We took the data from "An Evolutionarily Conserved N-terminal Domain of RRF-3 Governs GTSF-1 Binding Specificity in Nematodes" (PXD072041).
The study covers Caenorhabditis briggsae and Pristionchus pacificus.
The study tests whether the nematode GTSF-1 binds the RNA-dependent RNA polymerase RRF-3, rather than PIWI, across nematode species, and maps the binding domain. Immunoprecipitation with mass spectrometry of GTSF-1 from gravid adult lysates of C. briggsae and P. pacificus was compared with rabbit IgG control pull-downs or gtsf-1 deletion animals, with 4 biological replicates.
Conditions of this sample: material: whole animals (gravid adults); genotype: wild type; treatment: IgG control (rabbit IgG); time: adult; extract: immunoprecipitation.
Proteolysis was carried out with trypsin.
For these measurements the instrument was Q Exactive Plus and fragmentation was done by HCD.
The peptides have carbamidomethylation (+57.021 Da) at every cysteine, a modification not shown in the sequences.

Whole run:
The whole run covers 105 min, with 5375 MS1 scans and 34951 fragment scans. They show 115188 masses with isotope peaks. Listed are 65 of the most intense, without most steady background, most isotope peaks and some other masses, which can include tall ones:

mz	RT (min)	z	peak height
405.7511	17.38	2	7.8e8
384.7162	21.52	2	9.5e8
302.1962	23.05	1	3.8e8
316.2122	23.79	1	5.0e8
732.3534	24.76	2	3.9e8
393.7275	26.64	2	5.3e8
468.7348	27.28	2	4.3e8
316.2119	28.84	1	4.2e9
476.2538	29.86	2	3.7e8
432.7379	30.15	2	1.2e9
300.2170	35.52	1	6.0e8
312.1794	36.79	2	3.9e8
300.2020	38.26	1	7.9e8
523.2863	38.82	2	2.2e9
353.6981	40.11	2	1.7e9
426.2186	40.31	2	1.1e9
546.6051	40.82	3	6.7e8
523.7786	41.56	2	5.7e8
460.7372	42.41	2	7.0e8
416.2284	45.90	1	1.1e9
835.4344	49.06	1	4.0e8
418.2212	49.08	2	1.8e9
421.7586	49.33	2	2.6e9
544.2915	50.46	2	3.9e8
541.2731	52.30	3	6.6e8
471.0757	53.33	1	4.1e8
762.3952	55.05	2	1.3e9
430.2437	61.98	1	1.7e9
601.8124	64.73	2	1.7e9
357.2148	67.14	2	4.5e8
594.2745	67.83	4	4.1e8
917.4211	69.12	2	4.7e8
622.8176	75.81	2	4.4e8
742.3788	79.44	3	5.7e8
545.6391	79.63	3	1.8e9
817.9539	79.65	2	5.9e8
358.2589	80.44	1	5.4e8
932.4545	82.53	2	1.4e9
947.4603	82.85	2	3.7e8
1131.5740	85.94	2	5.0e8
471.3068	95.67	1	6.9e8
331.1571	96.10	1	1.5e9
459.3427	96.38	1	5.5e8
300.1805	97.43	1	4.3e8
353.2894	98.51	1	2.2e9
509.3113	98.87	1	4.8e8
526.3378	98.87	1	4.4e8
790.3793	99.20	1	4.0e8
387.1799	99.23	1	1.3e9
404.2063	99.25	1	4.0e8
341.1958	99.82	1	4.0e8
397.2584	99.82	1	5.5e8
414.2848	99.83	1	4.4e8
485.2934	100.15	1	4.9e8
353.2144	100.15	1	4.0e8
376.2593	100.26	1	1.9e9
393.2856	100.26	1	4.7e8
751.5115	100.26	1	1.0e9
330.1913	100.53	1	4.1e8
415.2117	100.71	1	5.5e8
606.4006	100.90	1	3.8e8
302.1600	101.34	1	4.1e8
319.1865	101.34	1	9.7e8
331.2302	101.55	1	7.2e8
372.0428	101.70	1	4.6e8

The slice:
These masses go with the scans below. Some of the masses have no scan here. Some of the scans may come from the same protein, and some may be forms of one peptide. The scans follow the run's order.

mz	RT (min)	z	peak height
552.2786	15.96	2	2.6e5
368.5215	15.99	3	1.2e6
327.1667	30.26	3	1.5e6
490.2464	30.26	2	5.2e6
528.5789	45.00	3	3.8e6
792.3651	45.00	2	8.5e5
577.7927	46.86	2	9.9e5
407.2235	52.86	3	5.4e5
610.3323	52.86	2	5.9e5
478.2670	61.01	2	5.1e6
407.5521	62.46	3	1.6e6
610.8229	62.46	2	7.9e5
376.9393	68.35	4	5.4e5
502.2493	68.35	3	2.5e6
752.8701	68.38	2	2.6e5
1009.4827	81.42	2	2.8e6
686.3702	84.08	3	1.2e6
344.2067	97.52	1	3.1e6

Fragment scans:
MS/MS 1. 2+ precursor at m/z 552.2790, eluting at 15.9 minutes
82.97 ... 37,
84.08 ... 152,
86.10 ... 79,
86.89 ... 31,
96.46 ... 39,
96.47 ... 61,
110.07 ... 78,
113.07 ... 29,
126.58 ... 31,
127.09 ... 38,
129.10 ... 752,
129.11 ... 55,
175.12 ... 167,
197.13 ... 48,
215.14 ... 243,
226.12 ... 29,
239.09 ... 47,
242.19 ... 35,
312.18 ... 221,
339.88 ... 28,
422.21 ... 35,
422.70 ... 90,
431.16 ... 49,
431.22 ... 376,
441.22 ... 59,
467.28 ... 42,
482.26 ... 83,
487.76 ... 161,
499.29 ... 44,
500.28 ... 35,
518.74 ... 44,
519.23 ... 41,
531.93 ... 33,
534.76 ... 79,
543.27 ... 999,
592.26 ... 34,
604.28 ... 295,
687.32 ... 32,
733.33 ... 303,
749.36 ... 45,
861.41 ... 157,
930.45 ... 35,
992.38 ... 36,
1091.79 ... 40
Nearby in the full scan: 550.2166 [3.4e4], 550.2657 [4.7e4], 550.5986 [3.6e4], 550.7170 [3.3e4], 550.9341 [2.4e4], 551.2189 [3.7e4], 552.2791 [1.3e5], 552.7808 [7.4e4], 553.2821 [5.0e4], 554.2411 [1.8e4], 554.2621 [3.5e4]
Likeliest peptide: EIKEYEHR (prob. 99%)
Protein: Galectin (WBGene00305056, A0A8R1V3Q0, Pristionchus pacificus)
Marked peaks: p-H2O^2 = 543.27, y6^2 = 431.22, y5 = 733.33, y4 = 604.28, a2 = 215.14, y2 = 312.18, y1 = 175.12, y7^2 = 487.76, immonium K-NH3 = 84.08, y6-NH3^2 = 422.70, b4-H2O = 482.26, immonium L/I = 86.10, immonium H = 110.07, y3 = 441.22, internal IK = 242.19, y6-H2O^2 = 422.21

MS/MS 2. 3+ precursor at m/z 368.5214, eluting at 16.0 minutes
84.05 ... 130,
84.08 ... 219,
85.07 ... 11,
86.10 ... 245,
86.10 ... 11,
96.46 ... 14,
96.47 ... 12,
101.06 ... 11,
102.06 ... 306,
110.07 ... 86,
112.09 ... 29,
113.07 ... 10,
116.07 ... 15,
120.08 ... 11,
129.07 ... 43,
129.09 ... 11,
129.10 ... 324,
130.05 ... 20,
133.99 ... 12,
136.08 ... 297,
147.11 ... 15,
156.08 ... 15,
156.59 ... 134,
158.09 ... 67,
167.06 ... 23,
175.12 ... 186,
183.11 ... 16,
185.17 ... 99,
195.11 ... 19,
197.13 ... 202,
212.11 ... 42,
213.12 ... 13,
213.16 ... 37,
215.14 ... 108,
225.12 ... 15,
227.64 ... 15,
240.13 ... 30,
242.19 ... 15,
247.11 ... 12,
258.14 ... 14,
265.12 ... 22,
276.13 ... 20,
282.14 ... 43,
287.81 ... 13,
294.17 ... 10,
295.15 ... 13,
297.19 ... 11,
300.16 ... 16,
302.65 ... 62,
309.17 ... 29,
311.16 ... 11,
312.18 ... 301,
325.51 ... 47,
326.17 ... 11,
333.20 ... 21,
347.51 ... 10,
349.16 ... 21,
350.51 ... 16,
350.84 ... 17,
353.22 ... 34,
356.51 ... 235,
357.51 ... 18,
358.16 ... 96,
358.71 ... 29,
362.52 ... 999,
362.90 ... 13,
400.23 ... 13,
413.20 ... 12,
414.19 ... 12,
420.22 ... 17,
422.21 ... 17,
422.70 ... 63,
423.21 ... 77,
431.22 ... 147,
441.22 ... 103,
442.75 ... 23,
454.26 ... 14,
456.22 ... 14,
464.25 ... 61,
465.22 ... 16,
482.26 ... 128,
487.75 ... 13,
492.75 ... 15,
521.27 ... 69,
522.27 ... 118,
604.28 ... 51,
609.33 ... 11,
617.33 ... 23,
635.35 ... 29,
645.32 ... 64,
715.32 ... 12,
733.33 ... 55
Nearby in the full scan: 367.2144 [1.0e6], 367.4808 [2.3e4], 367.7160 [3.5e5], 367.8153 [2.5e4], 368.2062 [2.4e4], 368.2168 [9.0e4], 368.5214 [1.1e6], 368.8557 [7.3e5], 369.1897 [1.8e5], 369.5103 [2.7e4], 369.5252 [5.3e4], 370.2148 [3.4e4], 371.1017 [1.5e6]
Same neutral mass as scan 1, at another charge and at about the same time. Recurring here: that scan's y1, y2, y3, y4, y5, y6^2 and y7^2.
Likeliest peptide: EIKEYEHR (prob. 99%)
Protein: Galectin (WBGene00305056, A0A8R1V3Q0, Pristionchus pacificus)
Marked peaks: p-H2O^3 = 362.52, a1 = 102.06, y2 = 312.18, immonium Y = 136.08, immonium L/I = 86.10, immonium K-NH3 = 84.08, y1 = 175.12, y6^2 = 431.22, y2^2 = 156.59, immonium E-H2O = 84.05, b4-H2O = 482.26, a2 = 215.14, y3 = 441.22, y5-H2O^2 = 358.16, immonium H = 110.07, y3-H2O = 423.21, y1-NH3 = 158.09, b5-H2O = 645.32, y6-NH3^2 = 422.70, y4^2 = 302.65, y5 = 733.33, y4 = 604.28, y7^3 = 325.51, y3-H2O^2 = 212.11, b3-H2O = 353.22, internal KE-H2O = 240.13, immonium R-NH3 = 112.09, y6-H2O^2 = 422.21, b7^2 = 465.22, b2-H2O = 225.12, internal IK = 242.19, internal KE = 258.14, b7-H2O^2 = 456.22, y7^2 = 487.75, y2-NH3 = 295.15, y6^3 = 287.81, y5-H2O = 715.32, y2-H2O = 294.17

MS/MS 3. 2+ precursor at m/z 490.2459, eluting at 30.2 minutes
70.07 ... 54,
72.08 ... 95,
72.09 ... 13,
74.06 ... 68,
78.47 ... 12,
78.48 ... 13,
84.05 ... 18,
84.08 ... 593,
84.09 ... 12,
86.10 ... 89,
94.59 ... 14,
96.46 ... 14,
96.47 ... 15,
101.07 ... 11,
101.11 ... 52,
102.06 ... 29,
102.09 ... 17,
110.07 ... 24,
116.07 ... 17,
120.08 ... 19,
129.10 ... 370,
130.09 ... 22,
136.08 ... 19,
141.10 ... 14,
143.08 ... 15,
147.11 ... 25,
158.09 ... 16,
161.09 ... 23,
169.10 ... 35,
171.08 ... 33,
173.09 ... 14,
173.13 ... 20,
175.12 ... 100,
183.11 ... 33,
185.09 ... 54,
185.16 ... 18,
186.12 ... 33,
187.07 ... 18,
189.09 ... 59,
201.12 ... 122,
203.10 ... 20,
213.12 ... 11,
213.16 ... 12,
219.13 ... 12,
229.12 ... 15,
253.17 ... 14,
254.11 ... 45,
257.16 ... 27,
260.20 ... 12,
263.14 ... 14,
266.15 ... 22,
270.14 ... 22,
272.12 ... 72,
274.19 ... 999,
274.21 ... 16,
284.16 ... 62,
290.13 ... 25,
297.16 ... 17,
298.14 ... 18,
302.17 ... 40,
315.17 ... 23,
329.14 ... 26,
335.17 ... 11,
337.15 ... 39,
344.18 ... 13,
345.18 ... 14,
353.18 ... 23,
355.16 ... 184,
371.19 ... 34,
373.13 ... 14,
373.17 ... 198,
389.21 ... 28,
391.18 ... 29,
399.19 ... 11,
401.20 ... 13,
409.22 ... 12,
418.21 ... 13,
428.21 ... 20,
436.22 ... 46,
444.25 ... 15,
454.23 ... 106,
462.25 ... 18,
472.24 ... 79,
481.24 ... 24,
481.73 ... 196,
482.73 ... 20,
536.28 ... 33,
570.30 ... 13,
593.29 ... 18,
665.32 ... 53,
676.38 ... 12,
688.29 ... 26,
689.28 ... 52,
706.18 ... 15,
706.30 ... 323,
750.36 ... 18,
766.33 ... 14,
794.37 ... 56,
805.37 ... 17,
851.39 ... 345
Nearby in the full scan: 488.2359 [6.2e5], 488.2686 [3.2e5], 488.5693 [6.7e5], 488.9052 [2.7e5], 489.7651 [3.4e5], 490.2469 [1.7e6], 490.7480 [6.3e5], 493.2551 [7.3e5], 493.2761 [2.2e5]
Likeliest peptide: KGEEFDVR (prob. 99%)
Protein: Galectin (WBGene00305056, A0A8R1V3Q0, Pristionchus pacificus)
Marked peaks: y2 = 274.19, immonium K-NH3 = 84.08, y7 = 851.39, b6 = 706.30, p-NH3^2 = 481.73, y1 = 175.12, immonium V = 72.08, y6 = 794.37, y5 = 665.32, a1 = 101.11, b6-NH3 = 689.28, b2-NH3 = 169.10, b2 = 186.12, y4 = 536.28, immonium E = 102.06, y2-NH3 = 257.16, b6-H2O = 688.29, p-H2O^2 = 481.24, b3 = 315.17, immonium F = 120.08, b3-NH3 = 298.14, immonium E-H2O = 84.05, internal GE = 187.07, b7 = 805.37, b3-H2O = 297.16, y1-NH3 = 158.09

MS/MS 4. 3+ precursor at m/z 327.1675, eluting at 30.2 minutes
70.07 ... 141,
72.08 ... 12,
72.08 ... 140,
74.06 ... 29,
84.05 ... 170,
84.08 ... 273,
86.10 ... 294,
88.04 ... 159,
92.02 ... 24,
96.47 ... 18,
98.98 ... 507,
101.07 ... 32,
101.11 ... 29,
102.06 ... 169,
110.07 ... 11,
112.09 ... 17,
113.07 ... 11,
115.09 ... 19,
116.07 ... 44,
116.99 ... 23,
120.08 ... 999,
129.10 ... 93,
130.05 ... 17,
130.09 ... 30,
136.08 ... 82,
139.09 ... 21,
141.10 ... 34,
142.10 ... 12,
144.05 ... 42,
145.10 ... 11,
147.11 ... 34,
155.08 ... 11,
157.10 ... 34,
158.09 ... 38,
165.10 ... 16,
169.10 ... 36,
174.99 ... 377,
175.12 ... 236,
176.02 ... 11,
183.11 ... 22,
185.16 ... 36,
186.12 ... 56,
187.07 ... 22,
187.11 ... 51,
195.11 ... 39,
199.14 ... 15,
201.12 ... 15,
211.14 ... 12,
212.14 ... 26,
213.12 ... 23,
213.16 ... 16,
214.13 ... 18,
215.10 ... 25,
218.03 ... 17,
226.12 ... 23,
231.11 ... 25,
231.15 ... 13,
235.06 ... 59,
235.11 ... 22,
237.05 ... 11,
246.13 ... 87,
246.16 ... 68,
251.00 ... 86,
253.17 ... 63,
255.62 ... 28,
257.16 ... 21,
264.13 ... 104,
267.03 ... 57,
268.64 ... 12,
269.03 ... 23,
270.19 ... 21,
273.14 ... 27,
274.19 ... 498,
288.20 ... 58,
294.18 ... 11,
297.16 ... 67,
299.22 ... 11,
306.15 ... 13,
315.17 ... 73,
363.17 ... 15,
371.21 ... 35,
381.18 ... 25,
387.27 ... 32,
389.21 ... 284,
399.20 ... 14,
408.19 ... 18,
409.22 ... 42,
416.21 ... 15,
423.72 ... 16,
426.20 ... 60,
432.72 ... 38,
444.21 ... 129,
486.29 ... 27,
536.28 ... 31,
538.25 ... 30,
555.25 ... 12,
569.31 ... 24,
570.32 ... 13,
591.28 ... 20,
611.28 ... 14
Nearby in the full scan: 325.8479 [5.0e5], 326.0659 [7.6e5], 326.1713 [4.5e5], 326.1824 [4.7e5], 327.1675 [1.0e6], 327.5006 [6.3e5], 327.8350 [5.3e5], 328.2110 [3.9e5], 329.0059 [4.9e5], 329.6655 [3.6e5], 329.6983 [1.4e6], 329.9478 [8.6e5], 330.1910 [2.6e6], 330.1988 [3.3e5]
The same neutral mass as scan 3, in a different charge state and at about the same time. Recurring here: scan 3's b2, b3, y1, y2 and y4.
Likeliest peptide: KGEEFDVR (prob. 99%)
Protein: Galectin (WBGene00305056, A0A8R1V3Q0, Pristionchus pacificus)
Marked peaks: immonium F = 120.08, y2 = 274.19, y3 = 389.21, immonium K-NH3 = 84.08, y1 = 175.12, immonium E-H2O = 84.05, immonium E = 102.06, immonium D = 88.04, immonium V = 72.08, b4 = 444.21, b3 = 315.17, b3-H2O = 297.16, y7^2 = 426.20, b2 = 186.12, y3^2 = 195.11, y1-NH3 = 158.09, b2-NH3 = 169.10, y3-H2O = 371.21, y4 = 536.28, a1 = 101.11, y2-NH3 = 257.16, b5 = 591.28, immonium R-NH3 = 112.09, a4 = 416.21, y4^2 = 268.64

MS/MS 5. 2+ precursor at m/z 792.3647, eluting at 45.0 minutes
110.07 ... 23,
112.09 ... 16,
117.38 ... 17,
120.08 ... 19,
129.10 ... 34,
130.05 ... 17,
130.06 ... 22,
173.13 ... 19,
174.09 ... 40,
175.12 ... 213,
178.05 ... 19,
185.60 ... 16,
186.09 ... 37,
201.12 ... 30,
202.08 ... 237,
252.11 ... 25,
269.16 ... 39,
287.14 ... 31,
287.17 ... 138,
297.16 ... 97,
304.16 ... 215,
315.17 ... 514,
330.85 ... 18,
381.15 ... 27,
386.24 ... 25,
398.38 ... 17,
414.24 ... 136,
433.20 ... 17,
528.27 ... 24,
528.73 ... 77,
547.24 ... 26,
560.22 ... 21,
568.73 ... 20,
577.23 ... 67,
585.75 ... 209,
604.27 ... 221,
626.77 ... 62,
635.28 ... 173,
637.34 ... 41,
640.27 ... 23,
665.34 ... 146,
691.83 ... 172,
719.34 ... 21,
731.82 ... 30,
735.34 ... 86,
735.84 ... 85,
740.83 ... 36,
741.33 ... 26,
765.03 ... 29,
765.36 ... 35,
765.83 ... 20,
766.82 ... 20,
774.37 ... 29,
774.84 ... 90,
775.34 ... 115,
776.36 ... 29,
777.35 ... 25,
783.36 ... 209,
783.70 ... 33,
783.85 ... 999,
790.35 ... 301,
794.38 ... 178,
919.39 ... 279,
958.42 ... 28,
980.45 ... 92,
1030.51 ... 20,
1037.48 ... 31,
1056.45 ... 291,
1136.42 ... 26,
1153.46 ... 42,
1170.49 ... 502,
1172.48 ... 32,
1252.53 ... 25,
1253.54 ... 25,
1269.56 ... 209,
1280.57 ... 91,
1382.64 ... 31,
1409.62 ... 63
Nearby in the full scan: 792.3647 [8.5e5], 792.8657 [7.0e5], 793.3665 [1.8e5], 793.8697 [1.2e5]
Likeliest peptide: NSLVNHEWGNEER (prob. 99%)
Protein: Galectin (WBGene00305056, A0A8R1V3Q0, Pristionchus pacificus)
Marked peaks: p-NH3^2 = 783.85, b3 = 315.17, y9 = 1170.49, y6 = 790.35, y8 = 1056.45, y7 = 919.39, b2 = 202.08, y5 = 604.27, y2 = 304.16, y1 = 175.12, y9^2 = 585.75, y10 = 1269.56, p-H2O^2 = 783.36, b7 = 794.38, y10^2 = 635.28, y11^2 = 691.83, b6 = 665.34, a3 = 287.17, b4 = 414.24, b3-H2O = 297.16, b8 = 980.45, b11 = 1280.57, y12^2 = 735.34, y8^2 = 528.73, y9-NH3^2 = 577.23, b12 = 1409.62, y10-NH3^2 = 626.77, y9-NH3 = 1153.46, a6 = 637.34, a2 = 174.09, b9 = 1037.48, y11 = 1382.64, internal SL = 201.12, b7-H2O = 776.36, internal NHE = 381.15, y4 = 547.24, y10-NH3 iso1 = 1253.54, a4 = 386.24, b7-NH3 = 777.35, internal NH = 252.11, y10-NH3 = 1252.53, b5 = 528.27, immonium H = 110.07, internal SL-CO = 173.13, y3 = 433.20

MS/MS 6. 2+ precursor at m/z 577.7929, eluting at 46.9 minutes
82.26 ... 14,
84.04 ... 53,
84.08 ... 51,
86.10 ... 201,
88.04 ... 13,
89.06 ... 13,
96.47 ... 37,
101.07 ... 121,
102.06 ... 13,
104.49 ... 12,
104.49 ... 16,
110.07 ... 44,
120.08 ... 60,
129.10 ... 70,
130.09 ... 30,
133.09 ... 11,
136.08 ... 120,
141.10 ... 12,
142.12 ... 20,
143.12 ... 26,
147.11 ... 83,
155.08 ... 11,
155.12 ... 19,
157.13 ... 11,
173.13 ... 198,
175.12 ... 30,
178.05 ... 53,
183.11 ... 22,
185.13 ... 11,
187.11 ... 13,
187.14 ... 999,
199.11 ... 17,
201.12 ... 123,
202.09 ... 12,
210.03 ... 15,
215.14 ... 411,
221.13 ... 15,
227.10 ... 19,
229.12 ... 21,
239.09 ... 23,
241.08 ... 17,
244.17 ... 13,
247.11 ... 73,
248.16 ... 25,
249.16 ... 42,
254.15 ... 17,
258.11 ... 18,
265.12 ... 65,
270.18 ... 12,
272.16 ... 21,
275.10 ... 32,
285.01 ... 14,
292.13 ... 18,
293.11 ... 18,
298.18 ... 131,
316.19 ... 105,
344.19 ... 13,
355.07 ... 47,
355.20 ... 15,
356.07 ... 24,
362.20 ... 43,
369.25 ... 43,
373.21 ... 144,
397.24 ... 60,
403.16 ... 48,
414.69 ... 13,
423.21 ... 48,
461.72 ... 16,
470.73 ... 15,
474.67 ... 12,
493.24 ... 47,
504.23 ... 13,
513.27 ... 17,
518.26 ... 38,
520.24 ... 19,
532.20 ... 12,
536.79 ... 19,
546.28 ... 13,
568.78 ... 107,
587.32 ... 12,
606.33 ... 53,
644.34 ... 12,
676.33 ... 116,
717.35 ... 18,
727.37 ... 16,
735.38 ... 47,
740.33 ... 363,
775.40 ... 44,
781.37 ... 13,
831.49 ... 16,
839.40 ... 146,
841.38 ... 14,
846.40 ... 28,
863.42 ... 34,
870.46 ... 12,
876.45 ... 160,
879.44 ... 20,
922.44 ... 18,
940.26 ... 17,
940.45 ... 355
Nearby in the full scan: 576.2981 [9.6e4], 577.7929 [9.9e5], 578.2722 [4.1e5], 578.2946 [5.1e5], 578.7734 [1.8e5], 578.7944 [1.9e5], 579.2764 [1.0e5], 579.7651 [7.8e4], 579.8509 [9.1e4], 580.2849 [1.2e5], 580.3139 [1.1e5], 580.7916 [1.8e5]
Likeliest peptide: TLTVYGM[Oxidation]PEK (prob. 99%)
Protein: Galectin (WBGene00305056, A0A8R1V3Q0, Pristionchus pacificus)
Marked peaks: a2 = 187.14, b2 = 215.14, y6 = 740.33, y8 = 940.45, immonium L/I = 86.10, internal TV-CO = 173.13, y8-CH4SO = 876.45, y7 = 839.40, y3 = 373.21, b3-H2O = 298.18, internal TV = 201.12, immonium Y = 136.08, y6-CH4SO = 676.33, p-H2O^2 = 568.78, b3 = 316.19, y1 = 147.11, y1-H2O = 129.10, b4-H2O = 397.24, immonium E-H2O = 84.04, immonium K-NH3 = 84.08, y7-CH4SO = 775.40, y9-H2O^2 = 518.26, y1-NH3 = 130.09, internal TV-H2O = 183.11, b8 = 879.44, y4 = 520.24, internal PE = 227.10, y8-H2O = 922.44, y5-CH4SO = 513.27, internal PE-CO = 199.11, y8-H2O^2 = 461.72, y8^2 = 470.73, y3-H2O = 355.20, immonium E = 102.06
Probable second peptide in the scan: EYQELMNTK [z=2] - y2 = 248.16, b2 = 293.11, y3 = 362.20, y4 = 493.24, y5 = 606.33, y6 = 735.38

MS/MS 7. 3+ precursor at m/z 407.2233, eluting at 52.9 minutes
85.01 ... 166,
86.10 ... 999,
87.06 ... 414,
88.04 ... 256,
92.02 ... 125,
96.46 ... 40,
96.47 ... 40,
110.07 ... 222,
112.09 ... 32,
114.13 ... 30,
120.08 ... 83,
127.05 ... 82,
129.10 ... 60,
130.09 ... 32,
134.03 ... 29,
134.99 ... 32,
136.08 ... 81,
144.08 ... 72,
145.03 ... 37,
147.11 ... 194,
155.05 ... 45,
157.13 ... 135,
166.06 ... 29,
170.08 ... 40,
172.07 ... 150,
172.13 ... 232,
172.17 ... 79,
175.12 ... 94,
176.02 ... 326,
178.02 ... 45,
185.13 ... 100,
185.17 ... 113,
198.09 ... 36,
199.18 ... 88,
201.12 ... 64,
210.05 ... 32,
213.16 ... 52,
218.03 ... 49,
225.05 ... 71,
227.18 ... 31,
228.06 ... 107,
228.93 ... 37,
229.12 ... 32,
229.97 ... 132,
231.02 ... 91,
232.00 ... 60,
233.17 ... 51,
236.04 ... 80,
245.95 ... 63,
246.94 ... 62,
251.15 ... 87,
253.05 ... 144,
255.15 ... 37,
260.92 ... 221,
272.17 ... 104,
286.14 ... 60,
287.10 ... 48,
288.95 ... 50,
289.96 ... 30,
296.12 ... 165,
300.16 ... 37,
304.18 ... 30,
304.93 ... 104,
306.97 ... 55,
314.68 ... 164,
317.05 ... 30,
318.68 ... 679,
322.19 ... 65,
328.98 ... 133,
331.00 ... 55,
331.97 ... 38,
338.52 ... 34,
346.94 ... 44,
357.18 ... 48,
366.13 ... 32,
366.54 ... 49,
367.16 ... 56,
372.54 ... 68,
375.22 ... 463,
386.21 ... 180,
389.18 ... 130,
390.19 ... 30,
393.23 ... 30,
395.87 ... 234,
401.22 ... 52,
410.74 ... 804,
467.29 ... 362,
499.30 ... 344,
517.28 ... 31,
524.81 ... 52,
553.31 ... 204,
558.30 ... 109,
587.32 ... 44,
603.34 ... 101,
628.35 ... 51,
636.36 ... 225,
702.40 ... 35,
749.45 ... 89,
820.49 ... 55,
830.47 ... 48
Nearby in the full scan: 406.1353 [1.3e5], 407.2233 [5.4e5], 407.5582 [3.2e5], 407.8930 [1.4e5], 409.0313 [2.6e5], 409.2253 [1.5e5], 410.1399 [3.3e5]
Likeliest peptide: NGDIALHLNPR (prob. 99%)
Protein: Galectin (WBGene00305056, A0A8R1V3Q0, Pristionchus pacificus)
Marked peaks: immonium L/I = 86.10, y7^2 = 410.74, y5^2 = 318.68, y6^2 = 375.22, a1 = 87.06, y8^2 = 467.29, y4 = 499.30, immonium D = 88.04, y5 = 636.36, immonium H = 110.07, y10^2 = 553.31, y3 = 386.21, b2 = 172.07, internal IA-CO = 157.13, y2 = 272.17, internal IA = 185.13, y1 = 175.12, y6 = 749.45, internal LH = 251.15, a2 = 144.08, internal ALH = 322.19, internal DI-CO = 201.12, internal GDI = 286.14, p-H2O^3 = 401.22, internal GDIA = 357.18, b3 = 287.10, b2-NH3 = 155.05, internal DIA = 300.16, y2-NH3 = 255.15, internal DI = 229.12, immonium R-NH3 = 112.09

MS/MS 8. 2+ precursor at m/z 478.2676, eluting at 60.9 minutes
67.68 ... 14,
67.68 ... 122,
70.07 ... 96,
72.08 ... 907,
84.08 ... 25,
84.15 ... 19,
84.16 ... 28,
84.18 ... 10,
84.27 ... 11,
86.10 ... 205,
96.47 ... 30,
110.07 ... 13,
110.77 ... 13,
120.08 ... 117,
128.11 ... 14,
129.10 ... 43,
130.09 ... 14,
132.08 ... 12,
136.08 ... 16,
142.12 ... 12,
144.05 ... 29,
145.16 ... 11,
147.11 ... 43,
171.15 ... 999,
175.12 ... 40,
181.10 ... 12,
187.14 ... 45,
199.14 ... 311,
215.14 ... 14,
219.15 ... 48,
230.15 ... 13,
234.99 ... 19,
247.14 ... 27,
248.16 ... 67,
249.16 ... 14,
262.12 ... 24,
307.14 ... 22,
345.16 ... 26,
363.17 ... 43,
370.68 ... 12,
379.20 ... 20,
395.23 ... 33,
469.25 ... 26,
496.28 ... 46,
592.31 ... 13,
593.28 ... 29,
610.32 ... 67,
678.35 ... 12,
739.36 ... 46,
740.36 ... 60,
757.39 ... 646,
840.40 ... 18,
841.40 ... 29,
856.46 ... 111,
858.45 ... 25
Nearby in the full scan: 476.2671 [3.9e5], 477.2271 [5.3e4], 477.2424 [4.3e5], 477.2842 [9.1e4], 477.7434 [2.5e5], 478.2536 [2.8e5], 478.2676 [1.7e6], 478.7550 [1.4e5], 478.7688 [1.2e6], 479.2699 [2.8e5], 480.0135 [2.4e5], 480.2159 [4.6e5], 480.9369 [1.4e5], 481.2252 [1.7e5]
Likeliest peptide: VVFNTFTK (prob. 99%)
Protein: Galectin (WBGene00305056, A0A8R1V3Q0, Pristionchus pacificus)
Marked peaks: a2 = 171.15, immonium V = 72.08, y6 = 757.39, b2 = 199.14, immonium F = 120.08, y7 = 856.46, y5 = 610.32, y2 = 248.16, y6-NH3 = 740.36, internal VF-CO = 219.15, y4 = 496.28, internal FNT = 363.17, y1 = 147.11, y1-H2O = 129.10, y3 = 395.23, internal VF = 247.14, internal FNT-H2O = 345.16, immonium K-NH3 = 84.08, internal FN = 262.12, y6^2 = 379.20, y1-NH3 = 130.09, y2-H2O = 230.15, y5-H2O = 592.31, y6-NH3^2 = 370.68

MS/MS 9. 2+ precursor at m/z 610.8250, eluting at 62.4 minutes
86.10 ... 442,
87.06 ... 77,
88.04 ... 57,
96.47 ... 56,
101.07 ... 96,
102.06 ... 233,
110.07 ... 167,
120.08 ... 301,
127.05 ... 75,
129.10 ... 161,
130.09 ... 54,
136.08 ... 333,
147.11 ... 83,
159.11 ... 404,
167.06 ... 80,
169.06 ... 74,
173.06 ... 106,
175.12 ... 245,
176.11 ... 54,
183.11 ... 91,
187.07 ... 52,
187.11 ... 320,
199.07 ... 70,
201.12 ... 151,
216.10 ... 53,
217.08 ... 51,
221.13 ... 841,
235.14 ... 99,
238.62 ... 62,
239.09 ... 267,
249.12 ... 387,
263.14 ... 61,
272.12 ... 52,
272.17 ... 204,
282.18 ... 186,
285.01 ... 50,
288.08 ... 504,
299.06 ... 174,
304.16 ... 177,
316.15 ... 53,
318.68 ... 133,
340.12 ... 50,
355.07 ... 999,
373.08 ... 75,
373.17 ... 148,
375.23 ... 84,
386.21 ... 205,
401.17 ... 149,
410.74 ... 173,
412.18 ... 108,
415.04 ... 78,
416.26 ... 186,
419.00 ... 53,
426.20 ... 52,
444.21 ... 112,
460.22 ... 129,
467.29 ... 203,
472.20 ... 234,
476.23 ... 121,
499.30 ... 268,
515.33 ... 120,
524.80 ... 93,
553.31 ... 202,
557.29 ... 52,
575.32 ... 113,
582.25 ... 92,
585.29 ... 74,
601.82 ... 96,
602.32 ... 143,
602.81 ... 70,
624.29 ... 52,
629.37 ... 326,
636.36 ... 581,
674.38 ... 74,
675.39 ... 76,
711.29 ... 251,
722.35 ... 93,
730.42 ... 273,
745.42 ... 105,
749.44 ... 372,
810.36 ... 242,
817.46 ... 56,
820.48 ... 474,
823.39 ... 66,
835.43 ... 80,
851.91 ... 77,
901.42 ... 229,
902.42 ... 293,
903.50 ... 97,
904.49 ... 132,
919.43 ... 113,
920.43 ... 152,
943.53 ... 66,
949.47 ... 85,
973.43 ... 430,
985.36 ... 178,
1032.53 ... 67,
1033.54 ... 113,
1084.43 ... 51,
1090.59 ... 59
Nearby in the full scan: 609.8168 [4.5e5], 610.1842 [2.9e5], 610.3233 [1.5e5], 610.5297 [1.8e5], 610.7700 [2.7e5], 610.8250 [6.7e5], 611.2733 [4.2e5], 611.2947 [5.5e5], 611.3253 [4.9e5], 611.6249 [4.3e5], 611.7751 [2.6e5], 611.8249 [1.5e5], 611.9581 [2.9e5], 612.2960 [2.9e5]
Against scan 7, the neutral mass is about 0.99 Da heavier. Recurring here: scan 7's y4, y5, y5^2, y6, y6^2, y7^2, y8^2 and y10^2. Shifted by that mass: scan 7's b2 to 173.06, b3 to 288.08.
Likeliest peptide: N[Deamidated]GDIALHLNPR (prob. 99%)
Protein: Galectin (WBGene00305056, A0A8R1V3Q0, Pristionchus pacificus)
Marked peaks: y5 = 636.36, b3 = 288.08, y7 = 820.48, immonium L/I = 86.10, y6 = 749.44, y4 = 499.30, y1 = 175.12, b5 = 472.20, y3 = 386.21, y2 = 272.17, y8^2 = 467.29, y10^2 = 553.31, y7^2 = 410.74, immonium H = 110.07, b4 = 401.17, a4 = 373.17, y5^2 = 318.68, a5 = 444.21, b2 = 173.06, p-H2O^2 = 601.82, b7 = 722.35, y9^2 = 524.80, b9 = 949.47, y6^2 = 375.23, b8 = 835.43, immonium N = 87.06, b6 = 585.29, a1 = 88.04, a6 = 557.29

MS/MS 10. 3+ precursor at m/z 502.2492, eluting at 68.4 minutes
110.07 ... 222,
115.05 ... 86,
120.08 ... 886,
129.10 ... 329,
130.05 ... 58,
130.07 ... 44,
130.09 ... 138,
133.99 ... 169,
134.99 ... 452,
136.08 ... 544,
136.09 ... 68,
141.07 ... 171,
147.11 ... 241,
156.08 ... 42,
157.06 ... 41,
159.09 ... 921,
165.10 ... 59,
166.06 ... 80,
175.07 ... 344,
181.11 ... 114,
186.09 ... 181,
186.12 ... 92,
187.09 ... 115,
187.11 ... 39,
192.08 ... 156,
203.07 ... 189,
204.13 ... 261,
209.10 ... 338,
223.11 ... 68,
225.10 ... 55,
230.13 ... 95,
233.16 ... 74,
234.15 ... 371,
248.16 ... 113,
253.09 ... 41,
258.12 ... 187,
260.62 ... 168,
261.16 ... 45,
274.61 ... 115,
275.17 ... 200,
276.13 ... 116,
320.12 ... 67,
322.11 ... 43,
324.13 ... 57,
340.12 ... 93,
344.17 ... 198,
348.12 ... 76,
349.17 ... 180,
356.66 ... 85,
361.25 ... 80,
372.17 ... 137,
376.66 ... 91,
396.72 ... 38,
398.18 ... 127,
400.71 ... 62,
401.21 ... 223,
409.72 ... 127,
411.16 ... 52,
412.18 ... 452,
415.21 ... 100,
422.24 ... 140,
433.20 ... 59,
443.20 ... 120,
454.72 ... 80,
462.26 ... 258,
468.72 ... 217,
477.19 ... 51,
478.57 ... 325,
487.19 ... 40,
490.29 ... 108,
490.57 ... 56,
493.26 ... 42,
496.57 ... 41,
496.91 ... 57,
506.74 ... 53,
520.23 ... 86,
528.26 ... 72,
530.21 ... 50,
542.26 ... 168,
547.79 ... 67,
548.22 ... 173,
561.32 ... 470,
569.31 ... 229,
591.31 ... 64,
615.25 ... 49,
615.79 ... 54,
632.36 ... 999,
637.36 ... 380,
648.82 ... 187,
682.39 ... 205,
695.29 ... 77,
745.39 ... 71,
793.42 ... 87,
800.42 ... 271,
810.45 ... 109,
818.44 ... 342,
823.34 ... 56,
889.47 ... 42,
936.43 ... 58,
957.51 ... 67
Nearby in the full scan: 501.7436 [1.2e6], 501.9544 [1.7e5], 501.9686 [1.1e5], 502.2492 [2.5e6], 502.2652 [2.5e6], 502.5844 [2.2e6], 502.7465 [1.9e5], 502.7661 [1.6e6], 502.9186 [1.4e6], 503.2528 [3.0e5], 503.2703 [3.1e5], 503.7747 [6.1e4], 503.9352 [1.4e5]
Likeliest peptide: AHDSHFQIFFAGK (prob. 99%)
Protein: Galectin (WBGene00305056, A0A8R1V3Q0, Pristionchus pacificus)
Marked peaks: immonium F = 120.08, b7^2 = 412.18, b2 = 209.10, y1-H2O = 129.10, y12^3 = 478.57, y2 = 204.13, y1 = 147.11, y5 = 569.31, immonium H = 110.07, b8^2 = 468.72, y6 = 682.39, y3 = 275.17, y11^2 = 648.82, b5 = 548.22, b9^2 = 542.26, y4 = 422.24, y1-NH3 = 130.09, internal FAG = 276.13, b5^2 = 274.61, a2 = 181.11, y7 = 810.45, internal HDS = 340.12, y2-H2O = 186.12, y7-NH3 = 793.42, a5 = 520.23, b6 = 695.29, y9^2 = 547.79, y8 = 957.51, y10^2 = 591.31, b8 = 936.43, b3 = 324.13, p-NH3^3 iso1 = 496.91, b10^2 = 615.79, b4 = 411.16, internal HDSH = 477.19, b5-H2O = 530.21, internal HDS-H2O = 322.11, p-NH3^3 = 496.57, internal DSHF = 487.19, y2-NH3 = 187.11
Probable second peptide in the scan: GGAWAVLDSK [z=2] - b2 = 115.05, b3 = 186.09, y2 = 234.15, y3 = 349.17, b4 = 372.17, b5 = 443.20, y4 = 462.26, y5 = 561.32, y6 = 632.36, y7 = 818.44

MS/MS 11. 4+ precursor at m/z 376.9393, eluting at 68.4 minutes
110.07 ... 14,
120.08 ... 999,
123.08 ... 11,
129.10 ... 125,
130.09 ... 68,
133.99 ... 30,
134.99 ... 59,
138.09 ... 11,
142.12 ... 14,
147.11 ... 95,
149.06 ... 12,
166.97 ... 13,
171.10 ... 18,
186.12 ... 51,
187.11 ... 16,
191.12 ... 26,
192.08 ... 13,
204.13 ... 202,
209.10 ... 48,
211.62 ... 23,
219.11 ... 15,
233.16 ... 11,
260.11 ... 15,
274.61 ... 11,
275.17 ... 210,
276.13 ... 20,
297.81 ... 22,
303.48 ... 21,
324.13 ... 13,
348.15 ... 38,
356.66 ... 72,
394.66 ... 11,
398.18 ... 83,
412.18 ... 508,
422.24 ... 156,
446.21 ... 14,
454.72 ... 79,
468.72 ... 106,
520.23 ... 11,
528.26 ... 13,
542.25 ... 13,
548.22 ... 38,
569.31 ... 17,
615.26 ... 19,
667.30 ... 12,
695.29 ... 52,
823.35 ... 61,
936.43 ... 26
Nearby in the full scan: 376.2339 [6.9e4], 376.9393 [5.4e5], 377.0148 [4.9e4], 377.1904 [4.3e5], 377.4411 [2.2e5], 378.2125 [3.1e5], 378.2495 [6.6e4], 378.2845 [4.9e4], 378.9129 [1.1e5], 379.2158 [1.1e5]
Same neutral mass as scan 10, at another charge and at about the same time. The peaks in common include that scan's b8, b8^2, b9^2, y1, y2, y3, y4 and y5.
Likeliest peptide: AHDSHFQIFFAGK (prob. 99%)
Protein: Galectin (WBGene00305056, A0A8R1V3Q0, Pristionchus pacificus)
Marked peaks: immonium F = 120.08, b7^2 = 412.18, y3 = 275.17, y2 = 204.13, y4 = 422.24, y1-H2O = 129.10, b8^2 = 468.72, y1 = 147.11, y1-NH3 = 130.09, b7 = 823.35, b6 = 695.29, y2-H2O = 186.12, b2 = 209.10, b5 = 548.22, b6^2 = 348.15, b8 = 936.43, internal FA-CO = 191.12, y4^2 = 211.62, internal FQ = 276.13, y5 = 569.31, y2-NH3 = 187.11, internal FA = 219.11, immonium H = 110.07, b3 = 324.13, b9^2 = 542.25, a6 = 667.30, y3^2 = 138.09, a5 = 520.23, b5^2 = 274.61

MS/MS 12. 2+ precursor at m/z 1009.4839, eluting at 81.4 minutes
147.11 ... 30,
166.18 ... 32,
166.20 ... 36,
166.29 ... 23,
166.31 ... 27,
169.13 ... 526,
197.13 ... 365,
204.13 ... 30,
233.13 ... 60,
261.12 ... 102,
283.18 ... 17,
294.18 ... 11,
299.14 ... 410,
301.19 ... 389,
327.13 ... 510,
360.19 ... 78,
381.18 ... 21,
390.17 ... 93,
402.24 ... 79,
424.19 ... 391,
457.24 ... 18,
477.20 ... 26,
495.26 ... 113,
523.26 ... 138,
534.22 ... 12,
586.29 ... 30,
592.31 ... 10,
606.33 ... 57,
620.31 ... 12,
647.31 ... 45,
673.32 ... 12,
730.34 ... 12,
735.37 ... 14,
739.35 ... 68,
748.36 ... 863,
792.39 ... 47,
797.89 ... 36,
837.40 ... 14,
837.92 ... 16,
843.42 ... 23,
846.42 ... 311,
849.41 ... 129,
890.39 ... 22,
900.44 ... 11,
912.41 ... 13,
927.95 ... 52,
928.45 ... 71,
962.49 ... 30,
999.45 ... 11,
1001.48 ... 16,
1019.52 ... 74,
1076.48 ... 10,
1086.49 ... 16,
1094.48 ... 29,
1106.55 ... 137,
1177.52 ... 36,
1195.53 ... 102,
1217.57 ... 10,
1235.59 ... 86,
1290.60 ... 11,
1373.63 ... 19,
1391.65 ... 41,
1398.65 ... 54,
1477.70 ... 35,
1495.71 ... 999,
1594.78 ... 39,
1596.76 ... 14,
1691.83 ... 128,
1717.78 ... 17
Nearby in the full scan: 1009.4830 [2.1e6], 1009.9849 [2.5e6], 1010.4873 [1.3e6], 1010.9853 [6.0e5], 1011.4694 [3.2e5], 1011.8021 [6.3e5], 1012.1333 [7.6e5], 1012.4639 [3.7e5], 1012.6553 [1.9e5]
Likeliest peptide: YYPVPYESGLGGEGFTPGK (prob. 99%)
Protein: Galectin (WBGene00305056, A0A8R1V3Q0, Pristionchus pacificus)
Marked peaks: y15 = 1495.71, y15^2 = 748.36, internal PV-CO = 169.13, b2 = 327.13, a2 = 299.14, b3 = 424.19, y3 = 301.19, internal PV = 197.13, y17^2 = 846.42, b4 = 523.26, y12 = 1106.55, y9 = 849.41, y17 = 1691.83, a4 = 495.26, internal YP = 261.12, internal PYE = 390.17, y13 = 1235.59, y4 = 402.24, internal YPV = 360.19, y11 = 1019.52, y18^2 iso1 = 928.45, y15-H2O^2 = 739.35, internal YP-CO = 233.13, y6 = 606.33, y14 = 1398.65, y18^2 = 927.95, y8 = 792.39, internal PYESGL = 647.31, y16 = 1594.78, y16^2 = 797.89, y15-H2O = 1477.70, y10 = 962.49, y1 = 147.11, y2 = 204.13, internal PVPYE = 586.29, internal PYES = 477.20, internal YPVP = 457.24, y3-H2O = 283.18, b16 = 1717.78, y7 = 735.37, b7 = 912.41, internal PVPYES = 673.32, b5 = 620.31, internal PYESG = 534.22, internal PVP = 294.18, b8 = 999.45, y13-H2O = 1217.57, a5 = 592.31

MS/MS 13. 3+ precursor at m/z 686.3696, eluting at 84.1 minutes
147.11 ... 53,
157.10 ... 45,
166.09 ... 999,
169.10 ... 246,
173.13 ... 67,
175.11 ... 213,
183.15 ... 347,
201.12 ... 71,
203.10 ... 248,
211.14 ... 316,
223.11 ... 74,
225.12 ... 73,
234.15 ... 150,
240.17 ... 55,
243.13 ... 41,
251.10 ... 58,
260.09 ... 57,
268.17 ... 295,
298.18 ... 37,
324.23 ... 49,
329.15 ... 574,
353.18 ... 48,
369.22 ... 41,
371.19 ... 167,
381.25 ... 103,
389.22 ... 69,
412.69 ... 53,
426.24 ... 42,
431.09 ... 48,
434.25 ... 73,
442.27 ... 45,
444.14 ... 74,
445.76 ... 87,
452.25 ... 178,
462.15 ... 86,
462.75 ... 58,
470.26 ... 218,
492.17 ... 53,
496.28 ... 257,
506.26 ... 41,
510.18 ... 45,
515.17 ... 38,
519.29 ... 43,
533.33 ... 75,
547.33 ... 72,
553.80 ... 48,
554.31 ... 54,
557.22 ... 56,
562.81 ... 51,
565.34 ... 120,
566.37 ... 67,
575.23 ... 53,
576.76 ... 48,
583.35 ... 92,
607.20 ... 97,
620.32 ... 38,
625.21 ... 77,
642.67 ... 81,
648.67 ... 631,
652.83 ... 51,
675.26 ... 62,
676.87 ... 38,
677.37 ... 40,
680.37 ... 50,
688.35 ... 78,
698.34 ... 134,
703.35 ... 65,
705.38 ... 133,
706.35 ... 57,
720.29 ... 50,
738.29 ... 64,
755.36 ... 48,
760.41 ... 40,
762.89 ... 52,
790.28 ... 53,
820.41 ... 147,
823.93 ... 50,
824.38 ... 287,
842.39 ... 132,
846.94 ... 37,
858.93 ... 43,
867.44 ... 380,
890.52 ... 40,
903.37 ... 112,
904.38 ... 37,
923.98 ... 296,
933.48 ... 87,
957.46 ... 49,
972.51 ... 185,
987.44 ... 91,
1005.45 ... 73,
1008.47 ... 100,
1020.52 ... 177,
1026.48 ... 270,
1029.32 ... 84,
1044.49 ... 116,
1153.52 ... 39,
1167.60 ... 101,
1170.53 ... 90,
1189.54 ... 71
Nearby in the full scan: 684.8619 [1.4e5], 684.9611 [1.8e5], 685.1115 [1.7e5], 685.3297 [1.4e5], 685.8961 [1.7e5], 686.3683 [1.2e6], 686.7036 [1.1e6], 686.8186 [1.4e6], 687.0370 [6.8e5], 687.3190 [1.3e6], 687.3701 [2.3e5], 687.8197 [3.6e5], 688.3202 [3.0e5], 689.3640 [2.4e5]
Likeliest peptide: LPLSQITHFSIDGDVSISK (prob. 99%)
Protein: Galectin (WBGene00305056, A0A8R1V3Q0, Pristionchus pacificus)
Marked peaks: y18^3 = 648.67, y16^2 = 867.44, a2 = 183.15, b2 = 211.14, y17^2 = 923.98, y18^2 = 972.51, y10 = 1020.52, y2 = 234.15, y8 = 820.41, y7 = 705.38, y11 = 1167.60, b8^2 = 445.76, y9 = 933.48, y7-NH3 = 688.35, y5 = 533.33, y13^2 = 703.35, b10-H2O^2 iso1 = 554.31, y1 = 147.11, b14^2 = 762.89, b10^2 = 562.81, y12^2 = 652.83, y15^2 = 823.93, p-H2O^3 = 680.37, b3 = 324.23, b10-H2O^2 = 553.80, internal LSQI = 442.27, b9^2 = 519.29, y16-NH3^2 = 858.93, internal PLSQ = 426.24, b12^2 iso1 = 677.37, b12^2 = 676.87, b16-H2O^2 = 846.94, internal PLS = 298.18

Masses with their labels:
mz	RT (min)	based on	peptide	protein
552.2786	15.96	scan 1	EIKEYEHR	Galectin (A0A8R1V3Q0)
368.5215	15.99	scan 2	EIKEYEHR	Galectin (A0A8R1V3Q0)
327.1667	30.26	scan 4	KGEEFDVR	Galectin (A0A8R1V3Q0)
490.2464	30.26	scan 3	KGEEFDVR	Galectin (A0A8R1V3Q0)
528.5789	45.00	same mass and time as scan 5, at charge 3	NSLVNHEWGNEER	Galectin (A0A8R1V3Q0)
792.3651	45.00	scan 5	NSLVNHEWGNEER	Galectin (A0A8R1V3Q0)
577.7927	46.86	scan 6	TLTVYGM[Oxidation]PEK	Galectin (A0A8R1V3Q0)
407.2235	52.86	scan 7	NGDIALHLNPR	Galectin (A0A8R1V3Q0)
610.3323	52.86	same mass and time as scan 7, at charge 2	NGDIALHLNPR	Galectin (A0A8R1V3Q0)
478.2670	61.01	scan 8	VVFNTFTK	Galectin (A0A8R1V3Q0)
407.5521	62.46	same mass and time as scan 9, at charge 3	N[Deamidated]GDIALHLNPR	Galectin (A0A8R1V3Q0)
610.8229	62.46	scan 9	N[Deamidated]GDIALHLNPR	Galectin (A0A8R1V3Q0)
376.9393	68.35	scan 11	AHDSHFQIFFAGK	Galectin (A0A8R1V3Q0)
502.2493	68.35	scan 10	AHDSHFQIFFAGK	Galectin (A0A8R1V3Q0)
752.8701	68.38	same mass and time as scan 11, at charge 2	AHDSHFQIFFAGK	Galectin (A0A8R1V3Q0)
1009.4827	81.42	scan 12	YYPVPYESGLGGEGFTPGK	Galectin (A0A8R1V3Q0)
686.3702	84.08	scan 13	LPLSQITHFSIDGDVSISK	Galectin (A0A8R1V3Q0)
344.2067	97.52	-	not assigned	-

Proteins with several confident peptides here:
- Scans 1, 2, 3, 4, 5, 6, 7, 8, 9, 10, 11, 12 and 13: 9 peptides of Galectin (WBGene00305056, A0A8R1V3Q0, Pristionchus pacificus). These scans cover residues 66-73, 88-95, 98-137, 144-172, 185-195 and 204-216 of its 277 residues.